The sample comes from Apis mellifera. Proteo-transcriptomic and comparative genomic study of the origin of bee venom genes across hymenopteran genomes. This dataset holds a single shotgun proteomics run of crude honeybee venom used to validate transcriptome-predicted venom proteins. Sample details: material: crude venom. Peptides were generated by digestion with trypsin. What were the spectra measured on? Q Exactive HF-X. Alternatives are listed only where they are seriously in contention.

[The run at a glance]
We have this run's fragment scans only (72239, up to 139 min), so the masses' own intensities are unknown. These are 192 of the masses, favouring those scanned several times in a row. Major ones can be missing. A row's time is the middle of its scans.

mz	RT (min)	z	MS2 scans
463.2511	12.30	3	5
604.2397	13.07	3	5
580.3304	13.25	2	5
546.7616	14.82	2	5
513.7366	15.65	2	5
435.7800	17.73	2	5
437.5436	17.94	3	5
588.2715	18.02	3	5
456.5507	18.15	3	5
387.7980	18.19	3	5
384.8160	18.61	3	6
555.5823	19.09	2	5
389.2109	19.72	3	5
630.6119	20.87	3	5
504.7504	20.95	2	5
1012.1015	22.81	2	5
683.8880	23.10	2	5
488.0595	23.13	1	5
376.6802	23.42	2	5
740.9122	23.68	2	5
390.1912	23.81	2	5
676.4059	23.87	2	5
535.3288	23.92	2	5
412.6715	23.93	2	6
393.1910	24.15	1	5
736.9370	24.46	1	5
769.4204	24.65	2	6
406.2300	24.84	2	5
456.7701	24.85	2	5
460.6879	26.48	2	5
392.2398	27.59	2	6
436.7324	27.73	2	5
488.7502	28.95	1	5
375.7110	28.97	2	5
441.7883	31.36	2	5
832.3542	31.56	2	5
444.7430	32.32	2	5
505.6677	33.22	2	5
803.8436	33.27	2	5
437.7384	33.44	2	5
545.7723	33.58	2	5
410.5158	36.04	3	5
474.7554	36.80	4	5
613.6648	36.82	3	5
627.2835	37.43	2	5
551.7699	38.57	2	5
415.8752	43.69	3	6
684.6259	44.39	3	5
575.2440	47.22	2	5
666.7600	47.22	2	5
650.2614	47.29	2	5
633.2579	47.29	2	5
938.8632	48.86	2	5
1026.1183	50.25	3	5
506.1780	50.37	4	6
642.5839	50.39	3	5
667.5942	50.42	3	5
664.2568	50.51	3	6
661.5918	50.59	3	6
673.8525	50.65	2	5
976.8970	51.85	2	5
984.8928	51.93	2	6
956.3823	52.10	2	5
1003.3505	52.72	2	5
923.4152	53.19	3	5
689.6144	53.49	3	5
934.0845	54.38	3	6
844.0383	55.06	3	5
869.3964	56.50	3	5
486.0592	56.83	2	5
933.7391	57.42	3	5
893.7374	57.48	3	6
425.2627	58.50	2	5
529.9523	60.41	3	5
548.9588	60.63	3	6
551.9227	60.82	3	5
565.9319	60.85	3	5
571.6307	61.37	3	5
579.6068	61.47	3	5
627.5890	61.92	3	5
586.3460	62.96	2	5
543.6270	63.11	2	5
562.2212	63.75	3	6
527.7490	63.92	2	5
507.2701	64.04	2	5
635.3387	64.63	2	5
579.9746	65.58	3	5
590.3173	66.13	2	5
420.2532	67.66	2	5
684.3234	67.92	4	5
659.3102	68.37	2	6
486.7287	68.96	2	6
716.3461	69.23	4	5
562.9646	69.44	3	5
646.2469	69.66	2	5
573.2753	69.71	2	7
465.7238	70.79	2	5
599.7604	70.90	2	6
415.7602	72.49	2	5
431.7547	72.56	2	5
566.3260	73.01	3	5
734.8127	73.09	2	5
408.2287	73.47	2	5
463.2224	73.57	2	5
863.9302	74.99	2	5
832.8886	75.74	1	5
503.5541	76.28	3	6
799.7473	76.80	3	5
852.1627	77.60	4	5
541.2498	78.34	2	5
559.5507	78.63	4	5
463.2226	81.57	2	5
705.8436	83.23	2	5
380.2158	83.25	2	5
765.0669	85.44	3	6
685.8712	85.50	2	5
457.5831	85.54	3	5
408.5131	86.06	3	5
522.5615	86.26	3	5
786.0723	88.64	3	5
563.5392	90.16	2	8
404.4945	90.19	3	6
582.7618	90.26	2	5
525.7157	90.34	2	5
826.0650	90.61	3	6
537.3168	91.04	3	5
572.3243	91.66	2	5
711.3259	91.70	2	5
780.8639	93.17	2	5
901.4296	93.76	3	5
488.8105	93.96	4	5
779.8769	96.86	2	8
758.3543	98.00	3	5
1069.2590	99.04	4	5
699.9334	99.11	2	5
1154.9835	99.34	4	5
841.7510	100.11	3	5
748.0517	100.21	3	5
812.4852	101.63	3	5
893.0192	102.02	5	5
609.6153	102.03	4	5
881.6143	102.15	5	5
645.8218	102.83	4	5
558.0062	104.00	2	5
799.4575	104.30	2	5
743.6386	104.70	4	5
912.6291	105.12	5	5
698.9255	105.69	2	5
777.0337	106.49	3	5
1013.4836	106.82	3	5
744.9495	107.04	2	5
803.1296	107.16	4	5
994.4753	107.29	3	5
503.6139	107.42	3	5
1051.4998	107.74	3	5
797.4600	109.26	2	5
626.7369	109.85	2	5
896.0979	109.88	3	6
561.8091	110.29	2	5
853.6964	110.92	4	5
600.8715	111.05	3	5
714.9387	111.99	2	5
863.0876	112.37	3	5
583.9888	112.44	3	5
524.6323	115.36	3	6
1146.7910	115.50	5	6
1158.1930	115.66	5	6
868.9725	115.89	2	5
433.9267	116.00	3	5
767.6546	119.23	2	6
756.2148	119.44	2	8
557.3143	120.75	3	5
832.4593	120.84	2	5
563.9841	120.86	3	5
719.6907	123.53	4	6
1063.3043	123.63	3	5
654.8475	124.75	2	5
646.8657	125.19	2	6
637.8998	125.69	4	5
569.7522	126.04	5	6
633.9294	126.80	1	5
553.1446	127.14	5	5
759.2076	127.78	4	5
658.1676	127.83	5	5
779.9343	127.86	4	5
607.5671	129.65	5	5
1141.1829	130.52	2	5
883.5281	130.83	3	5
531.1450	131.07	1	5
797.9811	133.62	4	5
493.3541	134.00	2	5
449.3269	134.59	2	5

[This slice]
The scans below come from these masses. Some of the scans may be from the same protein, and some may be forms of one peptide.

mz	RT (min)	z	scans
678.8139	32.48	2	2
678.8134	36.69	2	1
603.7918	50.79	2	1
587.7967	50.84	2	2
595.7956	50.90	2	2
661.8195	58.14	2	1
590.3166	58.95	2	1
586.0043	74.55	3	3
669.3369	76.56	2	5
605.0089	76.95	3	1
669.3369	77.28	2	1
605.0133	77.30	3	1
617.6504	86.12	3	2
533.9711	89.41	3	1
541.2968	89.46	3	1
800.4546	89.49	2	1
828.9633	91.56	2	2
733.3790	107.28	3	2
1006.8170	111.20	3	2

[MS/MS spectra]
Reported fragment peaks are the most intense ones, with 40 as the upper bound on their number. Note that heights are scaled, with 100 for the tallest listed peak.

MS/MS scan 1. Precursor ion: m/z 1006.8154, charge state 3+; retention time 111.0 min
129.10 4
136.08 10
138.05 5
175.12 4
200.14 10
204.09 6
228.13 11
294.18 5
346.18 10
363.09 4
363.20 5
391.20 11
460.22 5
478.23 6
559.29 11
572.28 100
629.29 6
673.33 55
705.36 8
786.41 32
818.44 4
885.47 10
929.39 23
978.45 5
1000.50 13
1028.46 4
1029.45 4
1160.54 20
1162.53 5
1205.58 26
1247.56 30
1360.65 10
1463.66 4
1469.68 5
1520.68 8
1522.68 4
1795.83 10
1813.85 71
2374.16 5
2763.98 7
Putative peptide: NLYSVQLSGNEPPVC[Carbamidomethyl]LSC[Carbamidomethyl]DVLTPEGNR [99%]
Labelled peaks:
immonium Y	136.08
y1	175.12
a2	200.14
b2	228.13
internal PPV	294.18
y3	346.18
internal SC[Carbamidomethyl]D	363.09
a3	363.20
b3	391.20
b4-H2O	460.22
b4	478.23
b5-H2O	559.29
y5	572.28
y6	673.33
b6	705.36
y7	786.41
b7	818.44
y8	885.47
y9	1000.50
y10	1160.54
b11	1205.58
y11	1247.56
y12	1360.65
y13	1520.68
y16-H2O	1795.83
y16	1813.85

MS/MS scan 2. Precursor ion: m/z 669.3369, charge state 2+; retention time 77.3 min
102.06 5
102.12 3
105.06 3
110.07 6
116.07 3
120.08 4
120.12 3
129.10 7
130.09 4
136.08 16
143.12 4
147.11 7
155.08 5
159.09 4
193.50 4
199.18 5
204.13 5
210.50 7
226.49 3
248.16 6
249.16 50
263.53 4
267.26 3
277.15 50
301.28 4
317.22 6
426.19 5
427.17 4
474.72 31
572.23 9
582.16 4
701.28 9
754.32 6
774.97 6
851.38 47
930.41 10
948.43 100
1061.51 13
Putative peptide: LYLPPDFDETK [99%]
Labelled peaks:
immonium E	102.06
immonium F	120.08
y1-H2O	129.10
y1-NH3	130.09
immonium Y	136.08
y1	147.11
y2	248.16
a2	249.16
b2	277.15
y7^2	426.19
y8^2	474.72
internal PPDFD	572.23
y6	754.32
y7	851.38
y8-H2O	930.41
y8	948.43
y9	1061.51

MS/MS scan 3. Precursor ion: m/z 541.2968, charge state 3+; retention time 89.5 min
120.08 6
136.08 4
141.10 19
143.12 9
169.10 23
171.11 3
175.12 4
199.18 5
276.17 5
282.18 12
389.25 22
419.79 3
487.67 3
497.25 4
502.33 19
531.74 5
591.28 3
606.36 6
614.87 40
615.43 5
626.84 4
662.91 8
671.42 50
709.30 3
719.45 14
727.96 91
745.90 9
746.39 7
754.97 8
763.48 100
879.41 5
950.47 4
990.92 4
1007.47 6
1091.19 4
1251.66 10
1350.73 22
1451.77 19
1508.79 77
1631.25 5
Putative peptide: LGTVEIEDQIIITR with a sodium ion in place of a proton (+21.982 Da) (unlocalised) [90%]
Labelled peaks:
a2	143.12
b2	171.11
y1	175.12
y2	276.17
y3	389.25
y4	502.33
y5	615.43
y13-H2O^2	745.90
y13-NH3^2	746.39
b8	879.41
b9	1007.47
y10	1251.66
y11	1350.73
y12	1451.77
y13	1508.79

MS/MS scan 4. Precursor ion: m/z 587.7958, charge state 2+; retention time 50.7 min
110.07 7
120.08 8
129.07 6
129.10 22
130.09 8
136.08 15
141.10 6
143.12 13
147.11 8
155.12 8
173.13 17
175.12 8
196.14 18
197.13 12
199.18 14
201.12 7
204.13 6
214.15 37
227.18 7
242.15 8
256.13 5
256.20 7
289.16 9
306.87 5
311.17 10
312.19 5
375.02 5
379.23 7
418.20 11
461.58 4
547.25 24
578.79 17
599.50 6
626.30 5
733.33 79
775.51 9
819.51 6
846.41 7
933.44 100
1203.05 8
Putative peptide: QISIWEENR [99%]
Labelled peaks:
internal IS-CO	173.13
y1	175.12
internal IS	201.12
a2	214.15
b2	242.15
y2	289.16
b3-H2O	311.17
y3	418.20
y4	547.25
precursor-H2O^2	578.79
y5	733.33
y6	846.41
y7	933.44

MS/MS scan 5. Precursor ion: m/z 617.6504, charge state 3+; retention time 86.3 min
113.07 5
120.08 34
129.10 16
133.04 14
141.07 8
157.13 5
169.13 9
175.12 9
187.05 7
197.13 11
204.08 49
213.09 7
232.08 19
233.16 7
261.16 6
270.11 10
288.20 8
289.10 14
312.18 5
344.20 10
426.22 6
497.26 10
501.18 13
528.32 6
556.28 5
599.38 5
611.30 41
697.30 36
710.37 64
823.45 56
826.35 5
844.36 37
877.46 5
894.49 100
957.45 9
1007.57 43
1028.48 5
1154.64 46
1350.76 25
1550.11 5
Putative peptide: C[Carbamidomethyl]AGPDPVFIAIVNANHR [99%]
Labelled peaks:
immonium F	120.08
a1	133.04
internal PV-CO	169.13
y1	175.12
internal PV	197.13
a2	204.08
internal PD	213.09
b2	232.08
internal FI-CO	233.16
internal FI	261.16
internal GPD	270.11
b3	289.10
y2	312.18
internal PVF	344.20
y3	426.22
y4	497.26
b5	501.18
internal PVFIA	528.32
internal PDPVF	556.28
y5	611.30
b7	697.30
y6	710.37
y7	823.45
b8-H2O	826.35
b8	844.36
y8-NH3	877.46
y8	894.49
b9	957.45
y9	1007.57
b10	1028.48
y10	1154.64
y12	1350.76

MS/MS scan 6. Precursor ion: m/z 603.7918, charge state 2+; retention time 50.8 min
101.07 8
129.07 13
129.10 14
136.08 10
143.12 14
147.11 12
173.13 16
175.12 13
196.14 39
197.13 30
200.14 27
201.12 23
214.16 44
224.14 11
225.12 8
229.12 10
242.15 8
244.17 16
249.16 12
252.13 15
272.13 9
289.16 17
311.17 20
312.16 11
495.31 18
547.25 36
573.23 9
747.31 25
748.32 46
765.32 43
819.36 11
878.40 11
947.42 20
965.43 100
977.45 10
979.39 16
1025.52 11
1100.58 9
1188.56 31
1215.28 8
Against scan 4, this peptide measures about 31.99 Da heavier. The peaks in common include that scan's b2, y1, y2 and y4. Shifted by that mass: scan 4's y5 to 765.32, y6 to 878.40, y7 to 965.43.
Putative peptide: QISIW[Dioxidation]EENR [90%]
Labelled peaks:
a1	101.07
internal IS-CO	173.13
y1	175.12
internal IS	201.12
a2	214.16
b2-H2O	224.14
b2-NH3	225.12
b2	242.15
y2-NH3	272.13
y2	289.16
b3-H2O	311.17
b3-NH3	312.16
y4	547.25
y5-H2O	747.31
y5	765.32
y6	878.40
y7-H2O	947.42
y7	965.43

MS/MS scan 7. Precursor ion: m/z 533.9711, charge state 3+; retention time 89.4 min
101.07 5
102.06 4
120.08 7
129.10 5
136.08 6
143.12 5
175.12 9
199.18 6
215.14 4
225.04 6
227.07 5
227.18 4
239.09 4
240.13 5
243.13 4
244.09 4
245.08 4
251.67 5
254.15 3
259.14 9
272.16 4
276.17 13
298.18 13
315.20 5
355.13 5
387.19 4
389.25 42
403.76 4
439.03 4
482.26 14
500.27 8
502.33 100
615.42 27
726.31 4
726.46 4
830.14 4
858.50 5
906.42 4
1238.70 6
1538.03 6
Compared with scan 3, this peptide measures about 21.98 Da lighter. Shared peaks include that scan's y1, y2, y3, y4 and y5.
Putative peptide: LGTVEIEDQIIITR [99%]
Labelled peaks:
immonium Q	101.07
immonium E	102.06
a2	143.12
y1	175.12
internal II-CO	199.18
internal IT	215.14
internal ED-H2O	227.07
internal II	227.18
internal EI	243.13
internal DQ	244.09
internal ED	245.08
y4^2	251.67
b3-H2O	254.15
y2-NH3	259.14
b3	272.16
y2	276.17
internal GTVE	387.19
y3	389.25
b5-H2O	482.26
b5	500.27
y4	502.33
y5	615.42
y6-NH3	726.46
y7	858.50

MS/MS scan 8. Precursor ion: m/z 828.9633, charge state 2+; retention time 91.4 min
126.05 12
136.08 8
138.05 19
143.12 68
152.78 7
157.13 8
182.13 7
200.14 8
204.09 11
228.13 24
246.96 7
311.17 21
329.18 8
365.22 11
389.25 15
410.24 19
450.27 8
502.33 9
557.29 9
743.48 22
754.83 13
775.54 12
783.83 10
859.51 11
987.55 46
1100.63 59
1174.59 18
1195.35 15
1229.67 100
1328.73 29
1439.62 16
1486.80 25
Relative to scan 7, the neutral mass is about 57.02 Da heavier. The peaks in common include scan 7's y3 and y4. Shifted by that mass: that scan's b3 to 329.18, b5 to 557.29.
Putative peptide: [Carbamidomethyl]-LGTVEIEDQIIITR [65%] or none of these [35%]
Labelled peaks:
a1	143.12
a2	200.14
b2	228.13
b3-H2O	311.17
b3	329.18
y3	389.25
b4-H2O	410.24
y4	502.33
b5	557.29
y6	743.48
y8	987.55
y9	1100.63
y10	1229.67
y11	1328.73

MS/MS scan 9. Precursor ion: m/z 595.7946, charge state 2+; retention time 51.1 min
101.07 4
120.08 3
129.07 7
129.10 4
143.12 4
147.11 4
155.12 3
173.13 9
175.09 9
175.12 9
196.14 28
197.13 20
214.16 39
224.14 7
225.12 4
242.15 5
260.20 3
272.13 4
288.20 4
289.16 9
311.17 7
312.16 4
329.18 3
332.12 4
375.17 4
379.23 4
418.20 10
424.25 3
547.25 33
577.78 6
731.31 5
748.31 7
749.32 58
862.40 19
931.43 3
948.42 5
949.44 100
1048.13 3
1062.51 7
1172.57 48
Against scan 4, the neutral mass is about 16.00 Da heavier. The peaks in common include scan 4's b2, y1, y2, y3 and y4. Moved by the same mass: that scan's y5 to 749.32, y6 to 862.40, y7 to 949.44.
Putative peptide: QISIW[Oxidation]EENR [90%]
Labelled peaks:
a1	101.07
y1	175.12
a2	214.16
b2-H2O	224.14
b2-NH3	225.12
b2	242.15
y2-NH3	272.13
y2	289.16
b3-H2O	311.17
b3-NH3	312.16
b3	329.18
internal W[Oxidation]E	332.12
y5^2	375.17
y3	418.20
b4-H2O	424.25
y4	547.25
y5-H2O	731.31
y5	749.32
y6	862.40
y7-H2O	931.43
y7	949.44
y8	1062.51

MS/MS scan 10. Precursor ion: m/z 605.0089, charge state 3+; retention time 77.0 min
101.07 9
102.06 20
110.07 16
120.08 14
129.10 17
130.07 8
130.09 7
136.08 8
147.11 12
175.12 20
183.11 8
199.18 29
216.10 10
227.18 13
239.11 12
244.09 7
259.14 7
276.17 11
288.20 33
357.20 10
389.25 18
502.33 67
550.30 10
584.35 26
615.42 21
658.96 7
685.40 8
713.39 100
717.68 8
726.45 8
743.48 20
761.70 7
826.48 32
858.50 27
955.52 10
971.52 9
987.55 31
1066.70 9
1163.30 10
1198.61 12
Compared with scan 7, the neutral mass is about 213.11 Da heavier. Recurring here: that scan's y1, y2, y3, y4, y5 and y7. Shifted by that mass: scan 7's b5 to 713.39 (b6 here).
Putative peptide: [Carbamidomethyl]-RLGTVEIEDQIIITR [60%] or none of these [40%]
Labelled peaks:
immonium Q	101.07
immonium E	102.06
y1	175.12
internal II-CO	199.18
internal DQ-CO	216.10
internal II	227.18
internal DQ	244.09
y2-NH3	259.14
y2	276.17
b6^2	357.20
y3	389.25
y4	502.33
b5	584.35
y5	615.42
a6	685.40
b6	713.39
y6-NH3	726.45
y6	743.48
b7	826.48
y7	858.50
b8	955.52
y8	987.55
b10	1198.61

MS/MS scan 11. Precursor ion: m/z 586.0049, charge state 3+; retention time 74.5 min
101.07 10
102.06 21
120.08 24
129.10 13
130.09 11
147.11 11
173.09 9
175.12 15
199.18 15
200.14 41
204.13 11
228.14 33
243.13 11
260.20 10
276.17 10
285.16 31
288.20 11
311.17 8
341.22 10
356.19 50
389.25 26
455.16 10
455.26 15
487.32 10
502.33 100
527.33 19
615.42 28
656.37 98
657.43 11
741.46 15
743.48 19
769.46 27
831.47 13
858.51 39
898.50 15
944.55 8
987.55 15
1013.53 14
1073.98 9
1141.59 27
Compared with scan 7, this peptide measures about 156.10 Da heavier. Recurring here: scan 7's y1, y2, y3, y4, y5 and y7. Moved by the same mass: that scan's b5 to 656.37 (b6 here).
Putative peptide: RLGTVEIEDQIIITR [99%]
Labelled peaks:
immonium Q	101.07
immonium E	102.06
y1	175.12
internal EI	243.13
y2	276.17
y3	389.25
y4	502.33
b5	527.33
y5	615.42
b6	656.37
a7	741.46
y6	743.48
b7	769.46
y7	858.51
b8	898.50
y8	987.55
b9	1013.53
b10	1141.59

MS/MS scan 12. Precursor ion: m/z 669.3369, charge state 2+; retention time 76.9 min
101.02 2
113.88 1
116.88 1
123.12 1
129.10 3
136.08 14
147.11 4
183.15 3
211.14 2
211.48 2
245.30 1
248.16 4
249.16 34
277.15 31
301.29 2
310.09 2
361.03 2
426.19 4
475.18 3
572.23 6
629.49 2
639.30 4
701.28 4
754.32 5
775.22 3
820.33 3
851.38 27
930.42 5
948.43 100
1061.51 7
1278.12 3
Same precursor as scan 2 and at about the same time. Shared peaks include that scan's b2, y1, y2, y6, y7, y7^2, y8 and y9.
Putative peptide: LYLPPDFDETK [99%]
Labelled peaks:
y1-H2O	129.10
immonium Y	136.08
y1	147.11
internal LP-CO	183.15
internal LP	211.14
y2	248.16
a2	249.16
b2	277.15
y7^2	426.19
internal PDFD	475.18
internal PPDFD	572.23
y5	639.30
internal PPDFDE	701.28
y6	754.32
y7	851.38
y8-H2O	930.42
y8	948.43
y9	1061.51

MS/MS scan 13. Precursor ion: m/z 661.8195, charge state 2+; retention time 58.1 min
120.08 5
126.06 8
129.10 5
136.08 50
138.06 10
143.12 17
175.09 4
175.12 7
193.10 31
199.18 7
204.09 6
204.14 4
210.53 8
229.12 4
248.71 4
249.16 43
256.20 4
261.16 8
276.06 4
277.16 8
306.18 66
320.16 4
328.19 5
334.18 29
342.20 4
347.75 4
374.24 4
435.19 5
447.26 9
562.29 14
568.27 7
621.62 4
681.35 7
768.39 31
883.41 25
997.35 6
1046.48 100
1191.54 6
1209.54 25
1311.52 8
Putative peptide: IYYDSLYTER [99%]
Labelled peaks:
immonium Y	136.08
y1	175.12
a2	249.16
b2	277.16
y4	568.27
y5	681.35
y6	768.39
y7	883.41
y8	1046.48
y9-H2O	1191.54
y9	1209.54

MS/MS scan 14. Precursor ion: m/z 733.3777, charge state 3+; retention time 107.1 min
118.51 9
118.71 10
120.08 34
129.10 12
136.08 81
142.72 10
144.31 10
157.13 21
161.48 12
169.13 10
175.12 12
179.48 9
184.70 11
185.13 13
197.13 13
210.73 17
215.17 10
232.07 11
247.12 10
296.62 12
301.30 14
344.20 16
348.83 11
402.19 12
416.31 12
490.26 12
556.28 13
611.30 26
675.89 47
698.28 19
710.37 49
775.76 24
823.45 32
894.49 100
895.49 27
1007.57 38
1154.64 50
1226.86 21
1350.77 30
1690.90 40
Compared with scan 5, the neutral mass is about 347.18 Da heavier. The peaks in common include that scan's y1, y5, y6, y7, y8, y9, y10 and y12.
Putative peptide: ALYC[Carbamidomethyl]AGPDPVFIAIVNANHR [99%]
Labelled peaks:
immonium F	120.08
immonium Y	136.08
a2	157.13
internal PV-CO	169.13
y1	175.12
b2	185.13
internal PV	197.13
internal C[Carbamidomethyl]A	232.07
internal PVF	344.20
internal PDPVF	556.28
y5	611.30
y12^2	675.89
y6	710.37
y7	823.45
y8	894.49
y9	1007.57
y10	1154.64
y12	1350.77
y16	1690.90

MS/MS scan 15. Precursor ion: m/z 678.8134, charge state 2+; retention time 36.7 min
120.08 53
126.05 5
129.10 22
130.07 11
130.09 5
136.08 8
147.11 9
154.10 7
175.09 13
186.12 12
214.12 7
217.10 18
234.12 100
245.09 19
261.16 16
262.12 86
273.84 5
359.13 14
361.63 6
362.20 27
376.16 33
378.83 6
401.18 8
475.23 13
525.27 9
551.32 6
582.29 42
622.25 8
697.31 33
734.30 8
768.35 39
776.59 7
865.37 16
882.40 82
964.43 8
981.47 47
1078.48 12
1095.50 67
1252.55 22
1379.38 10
Putative peptide: NFNVNAN[Deamidated]GYTNK [99%]
Labelled peaks:
immonium F	120.08
y1-H2O	129.10
y1-NH3	130.09
immonium Y	136.08
y1	147.11
internal NV-CO	186.12
internal NV	214.12
a2	234.12
b2-NH3	245.09
y2	261.16
b2	262.12
b3-NH3	359.13
y3	362.20
b3	376.16
b4	475.23
y4	525.27
y5	582.29
y6	697.31
y7	768.35
y8-NH3	865.37
y8	882.40
y9-NH3	964.43
y9	981.47
y10	1095.50

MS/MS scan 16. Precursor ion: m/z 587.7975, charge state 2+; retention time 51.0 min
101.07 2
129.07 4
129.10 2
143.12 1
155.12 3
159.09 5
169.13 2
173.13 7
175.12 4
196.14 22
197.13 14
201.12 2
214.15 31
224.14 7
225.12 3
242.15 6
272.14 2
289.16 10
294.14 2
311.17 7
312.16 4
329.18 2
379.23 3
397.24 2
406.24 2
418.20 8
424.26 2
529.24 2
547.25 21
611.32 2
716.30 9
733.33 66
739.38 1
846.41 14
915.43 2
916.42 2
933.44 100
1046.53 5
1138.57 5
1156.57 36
Same precursor as scan 4 and at about the same time. The peaks in common include that scan's b2, y1, y2, y3, y4, y5, y6 and y7.
Putative peptide: QISIWEENR [99%]
Labelled peaks:
a1	101.07
immonium W	159.09
internal IS-CO	173.13
y1	175.12
internal IS	201.12
a2	214.15
b2-H2O	224.14
b2-NH3	225.12
b2	242.15
y2-NH3	272.14
y2	289.16
b3-H2O	311.17
b3-NH3	312.16
b3	329.18
y3	418.20
b4-H2O	424.26
y4-H2O	529.24
y4	547.25
b5-NH3	611.32
y5-NH3	716.30
y5	733.33
b6-H2O	739.38
y6	846.41
y7-H2O	915.43
y7-NH3	916.42
y7	933.44
y8	1046.53

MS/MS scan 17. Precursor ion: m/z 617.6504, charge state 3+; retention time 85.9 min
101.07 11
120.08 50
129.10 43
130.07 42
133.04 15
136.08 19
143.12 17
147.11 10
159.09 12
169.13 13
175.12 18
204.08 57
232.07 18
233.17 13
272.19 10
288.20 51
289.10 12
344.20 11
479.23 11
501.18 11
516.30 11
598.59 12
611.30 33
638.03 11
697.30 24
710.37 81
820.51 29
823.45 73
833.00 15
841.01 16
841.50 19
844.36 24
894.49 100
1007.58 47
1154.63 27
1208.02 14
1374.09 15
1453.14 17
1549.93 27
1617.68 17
The same precursor as scan 5 and at about the same time. The peaks in common include scan 5's b8, y1, y5, y6, y7, y8, y9 and y10.
Putative peptide: C[Carbamidomethyl]AGPDPVFIAIVNANHR [99%]
Labelled peaks:
immonium F	120.08
a1	133.04
y1	175.12
a2	204.08
b2	232.07
b3	289.10
internal PVF	344.20
b5	501.18
y5	611.30
b7	697.30
y6	710.37
y7	823.45
b8	844.36
y8	894.49
y9	1007.58
y10	1154.63

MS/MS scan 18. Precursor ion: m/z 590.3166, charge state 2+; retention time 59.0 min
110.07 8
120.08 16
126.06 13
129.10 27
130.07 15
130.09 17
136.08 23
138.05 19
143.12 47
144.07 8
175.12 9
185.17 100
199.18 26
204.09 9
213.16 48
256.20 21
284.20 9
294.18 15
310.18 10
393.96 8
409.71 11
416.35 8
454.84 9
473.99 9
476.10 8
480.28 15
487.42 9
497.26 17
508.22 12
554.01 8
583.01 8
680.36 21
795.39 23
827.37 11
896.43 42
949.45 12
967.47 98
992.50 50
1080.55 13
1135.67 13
Putative peptide: VLATDAESVFK [99%]
Labelled peaks:
immonium F	120.08
y1-H2O	129.10
y1-NH3	130.09
a2	185.17
b2	213.16
a3	256.20
b3	284.20
y2	294.18
y4	480.28
y6	680.36
y7	795.39
y8	896.43
y9	967.47
y10	1080.55

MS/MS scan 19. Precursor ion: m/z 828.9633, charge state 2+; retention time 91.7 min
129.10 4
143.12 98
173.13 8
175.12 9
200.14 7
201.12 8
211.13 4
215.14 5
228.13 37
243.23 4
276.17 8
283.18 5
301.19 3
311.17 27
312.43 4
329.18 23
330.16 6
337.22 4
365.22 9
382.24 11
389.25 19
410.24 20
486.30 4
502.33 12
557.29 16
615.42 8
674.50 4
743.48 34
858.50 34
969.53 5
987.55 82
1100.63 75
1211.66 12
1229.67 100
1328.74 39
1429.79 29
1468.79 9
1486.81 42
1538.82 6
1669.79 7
Relative to scan 7, the neutral mass is about 57.02 Da heavier. Recurring here: that scan's y1, y2, y3, y4, y5 and y7. Shifted by that mass: scan 7's b3 to 329.18, b5 to 557.29.
Putative peptide: [Carbamidomethyl]-LGTVEIEDQIIITR [85%] or none of these [15%]
Labelled peaks:
a1	143.12
internal TV-CO	173.13
y1	175.12
a2	200.14
internal TV	201.12
internal IT	215.14
b2	228.13
y2	276.17
a3	301.19
b3-H2O	311.17
b3	329.18
internal TVE	330.16
y3	389.25
b4-H2O	410.24
y4	502.33
b5	557.29
y5	615.42
y6	743.48
y7	858.50
y8-H2O	969.53
y8	987.55
y9	1100.63
y10-H2O	1211.66
y10	1229.67
y11	1328.74
y12	1429.79
y13-H2O	1468.79
y13	1486.81

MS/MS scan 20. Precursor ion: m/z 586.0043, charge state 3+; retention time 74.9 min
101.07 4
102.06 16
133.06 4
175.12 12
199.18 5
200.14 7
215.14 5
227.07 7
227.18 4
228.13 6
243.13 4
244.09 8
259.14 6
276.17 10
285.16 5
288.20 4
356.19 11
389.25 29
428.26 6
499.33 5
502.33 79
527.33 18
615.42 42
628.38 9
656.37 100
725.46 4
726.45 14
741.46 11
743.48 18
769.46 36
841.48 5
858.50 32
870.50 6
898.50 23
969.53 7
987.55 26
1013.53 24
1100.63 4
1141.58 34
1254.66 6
The same precursor as scan 11 and at about the same time. Shared peaks include that scan's y1, y2, y3, y4, y5, y6, y7 and y8.
Putative peptide: RLGTVEIEDQIIITR [99%]
Labelled peaks:
immonium Q	101.07
immonium E	102.06
y1	175.12
internal II-CO	199.18
internal IT	215.14
internal II	227.18
internal EI	243.13
internal DQ	244.09
y2-NH3	259.14
y2	276.17
y3	389.25
b4	428.26
a5	499.33
y4	502.33
b5	527.33
y5	615.42
a6	628.38
b6	656.37
y6-H2O	725.46
y6-NH3	726.45
a7	741.46
y6	743.48
b7	769.46
y7-NH3	841.48
y7	858.50
a8	870.50
b8	898.50
y8-H2O	969.53
y8	987.55
b9	1013.53
y9	1100.63
b10	1141.58
b11	1254.66

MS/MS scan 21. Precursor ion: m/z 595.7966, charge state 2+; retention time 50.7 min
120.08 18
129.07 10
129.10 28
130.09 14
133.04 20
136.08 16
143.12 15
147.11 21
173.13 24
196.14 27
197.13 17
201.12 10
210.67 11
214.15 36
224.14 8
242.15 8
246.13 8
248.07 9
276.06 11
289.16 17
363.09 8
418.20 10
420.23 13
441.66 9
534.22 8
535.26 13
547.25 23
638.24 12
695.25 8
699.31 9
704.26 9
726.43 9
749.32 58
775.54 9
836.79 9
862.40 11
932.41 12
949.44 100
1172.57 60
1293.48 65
The same precursor as scan 9 and at about the same time. Recurring here: scan 9's b2, y2, y3, y4, y5, y6 and y7.
Putative peptide: QISIW[Oxidation]EENR [90%]
Labelled peaks:
a2	214.15
b2-H2O	224.14
b2	242.15
y2	289.16
y3	418.20
y4	547.25
y5	749.32
y6	862.40
y7-NH3	932.41
y7	949.44

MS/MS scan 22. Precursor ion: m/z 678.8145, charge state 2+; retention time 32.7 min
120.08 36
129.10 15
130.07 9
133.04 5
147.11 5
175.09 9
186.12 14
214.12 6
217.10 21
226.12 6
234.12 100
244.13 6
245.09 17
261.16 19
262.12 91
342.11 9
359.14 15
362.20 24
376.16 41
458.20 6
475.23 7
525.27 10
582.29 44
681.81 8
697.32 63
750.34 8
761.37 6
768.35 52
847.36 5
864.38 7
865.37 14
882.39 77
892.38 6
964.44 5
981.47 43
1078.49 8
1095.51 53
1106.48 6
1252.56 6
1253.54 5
The same precursor as scan 15, but 4 min earlier. Recurring here: that scan's y3, y4, y5, y6, y7, y8, y9 and y10.
Putative peptide: NFNVNAN[Deamidated]GYTNK [99%]
Labelled peaks:
immonium F	120.08
y1-H2O	129.10
y1	147.11
internal NV-CO	186.12
internal NV	214.12
a2	234.12
y2-NH3	244.13
b2-NH3	245.09
y2	261.16
b2	262.12
b3-NH3	359.14
y3	362.20
b3	376.16
b4-NH3	458.20
b4	475.23
y4	525.27
y5	582.29
y6	697.32
y7-H2O	750.34
y7	768.35
y8-H2O	864.38
y8-NH3	865.37
y8	882.39
y9-NH3	964.44
y9	981.47
y10-NH3	1078.49
y10	1095.51

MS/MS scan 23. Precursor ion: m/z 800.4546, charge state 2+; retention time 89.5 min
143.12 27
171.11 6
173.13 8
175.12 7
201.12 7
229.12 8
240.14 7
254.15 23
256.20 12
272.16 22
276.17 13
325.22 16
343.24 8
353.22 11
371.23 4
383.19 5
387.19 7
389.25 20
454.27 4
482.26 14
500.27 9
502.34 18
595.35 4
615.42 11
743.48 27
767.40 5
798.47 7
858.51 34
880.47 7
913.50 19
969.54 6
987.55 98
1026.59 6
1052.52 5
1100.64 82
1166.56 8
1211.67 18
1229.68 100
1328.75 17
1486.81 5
The same neutral mass as scan 7, in a different charge state and at about the same time. Shared peaks include that scan's b3, b5, y1, y2, y3, y4, y5 and y7.
Putative peptide: LGTVEIEDQIIITR [99%]
Labelled peaks:
a2	143.12
b2	171.11
internal TV-CO	173.13
y1	175.12
internal TV	201.12
internal VE	229.12
b3-H2O	254.15
b3	272.16
y2	276.17
a4	343.24
b4-H2O	353.22
b4	371.23
internal GTVE	387.19
y3	389.25
b5-H2O	482.26
b5	500.27
y4	502.34
b6-H2O	595.35
y5	615.42
y6	743.48
y7	858.51
y8-H2O	969.54
y8	987.55
y9	1100.64
y10	1229.68
y11	1328.75
y13	1486.81

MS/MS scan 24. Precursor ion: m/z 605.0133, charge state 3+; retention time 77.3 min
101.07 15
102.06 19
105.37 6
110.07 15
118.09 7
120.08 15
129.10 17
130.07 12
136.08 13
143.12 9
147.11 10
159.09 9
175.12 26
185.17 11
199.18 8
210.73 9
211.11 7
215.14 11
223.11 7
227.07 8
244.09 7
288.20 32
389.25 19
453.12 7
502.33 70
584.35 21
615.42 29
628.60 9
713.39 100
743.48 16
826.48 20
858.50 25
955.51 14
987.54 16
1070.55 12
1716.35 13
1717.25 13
Relative to scan 11, the neutral mass is about 57.03 Da heavier. The peaks in common include scan 11's y1, y3, y4, y5, y6, y7 and y8. Shifted by that mass: scan 11's b5 to 584.35, b6 to 713.39, b7 to 826.48, b8 to 955.51, b9 to 1070.55.
Putative peptide: [Carbamidomethyl]-RLGTVEIEDQIIITR [60%] or none of these [40%]
Labelled peaks:
immonium Q	101.07
immonium E	102.06
y1	175.12
internal IT	215.14
internal DQ	244.09
y3	389.25
y4	502.33
b5	584.35
y5	615.42
b6	713.39
y6	743.48
b7	826.48
y7	858.50
b8	955.51
y8	987.54
b9	1070.55

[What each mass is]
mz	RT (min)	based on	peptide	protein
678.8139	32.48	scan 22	NFNVNAN[Deamidated]GYTNK	Venom dipeptidyl peptidase 4 (B2D0J4)
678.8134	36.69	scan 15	NFNVNAN[Deamidated]GYTNK	Venom dipeptidyl peptidase 4 (B2D0J4)
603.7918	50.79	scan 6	QISIW[Dioxidation]EENR	Venom dipeptidyl peptidase 4 (B2D0J4)
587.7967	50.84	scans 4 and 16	QISIWEENR	Venom dipeptidyl peptidase 4 (B2D0J4)
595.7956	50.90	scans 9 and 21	QISIW[Oxidation]EENR	Venom dipeptidyl peptidase 4 (B2D0J4)
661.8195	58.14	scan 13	IYYDSLYTER	Venom dipeptidyl peptidase 4 (B2D0J4)
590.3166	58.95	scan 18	VLATDAESVFK	Venom dipeptidyl peptidase 4 (B2D0J4)
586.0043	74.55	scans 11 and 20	RLGTVEIEDQIIITR	Venom dipeptidyl peptidase 4 (B2D0J4)
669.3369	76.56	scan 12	LYLPPDFDETK	Venom dipeptidyl peptidase 4 (B2D0J4)
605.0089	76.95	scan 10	[Carbamidomethyl]-RLGTVEIEDQIIITR (uncertain)	Venom dipeptidyl peptidase 4 (B2D0J4), if the peptide is right
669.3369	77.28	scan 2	LYLPPDFDETK	Venom dipeptidyl peptidase 4 (B2D0J4)
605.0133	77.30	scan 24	[Carbamidomethyl]-RLGTVEIEDQIIITR (uncertain)	Venom dipeptidyl peptidase 4 (B2D0J4), if the peptide is right
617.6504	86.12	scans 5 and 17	C[Carbamidomethyl]AGPDPVFIAIVNANHR	Venom dipeptidyl peptidase 4 (B2D0J4)
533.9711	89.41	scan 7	LGTVEIEDQIIITR	Venom dipeptidyl peptidase 4 (B2D0J4)
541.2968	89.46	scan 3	LGTVEIEDQIIITR + a sodium ion in place of a proton (+21.982 Da) (site open)	Venom dipeptidyl peptidase 4 (B2D0J4)
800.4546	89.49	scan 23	LGTVEIEDQIIITR	Venom dipeptidyl peptidase 4 (B2D0J4)
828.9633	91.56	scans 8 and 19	[Carbamidomethyl]-LGTVEIEDQIIITR	Venom dipeptidyl peptidase 4 (B2D0J4)
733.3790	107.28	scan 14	ALYC[Carbamidomethyl]AGPDPVFIAIVNANHR	Venom dipeptidyl peptidase 4 (B2D0J4)
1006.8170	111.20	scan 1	NLYSVQLSGNEPPVC[Carbamidomethyl]LSC[Carbamidomethyl]DVLTPEGNR	Venom dipeptidyl peptidase 4 (B2D0J4)

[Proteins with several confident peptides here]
- Scans 1, 2, 3, 4, 5, 6, 7, 9, 11, 12, 13, 14, 15, 16, 17, 18, 19, 20, 21, 22 and 23: 10 peptides of Venom dipeptidyl peptidase 4 (B2D0J4). These scans cover residues 436-462, 478-506, 522-533, 536-546, 605-619, 648-658 and 670-679 of its 775 residues. Scans 8, 10 and 24 may belong here too.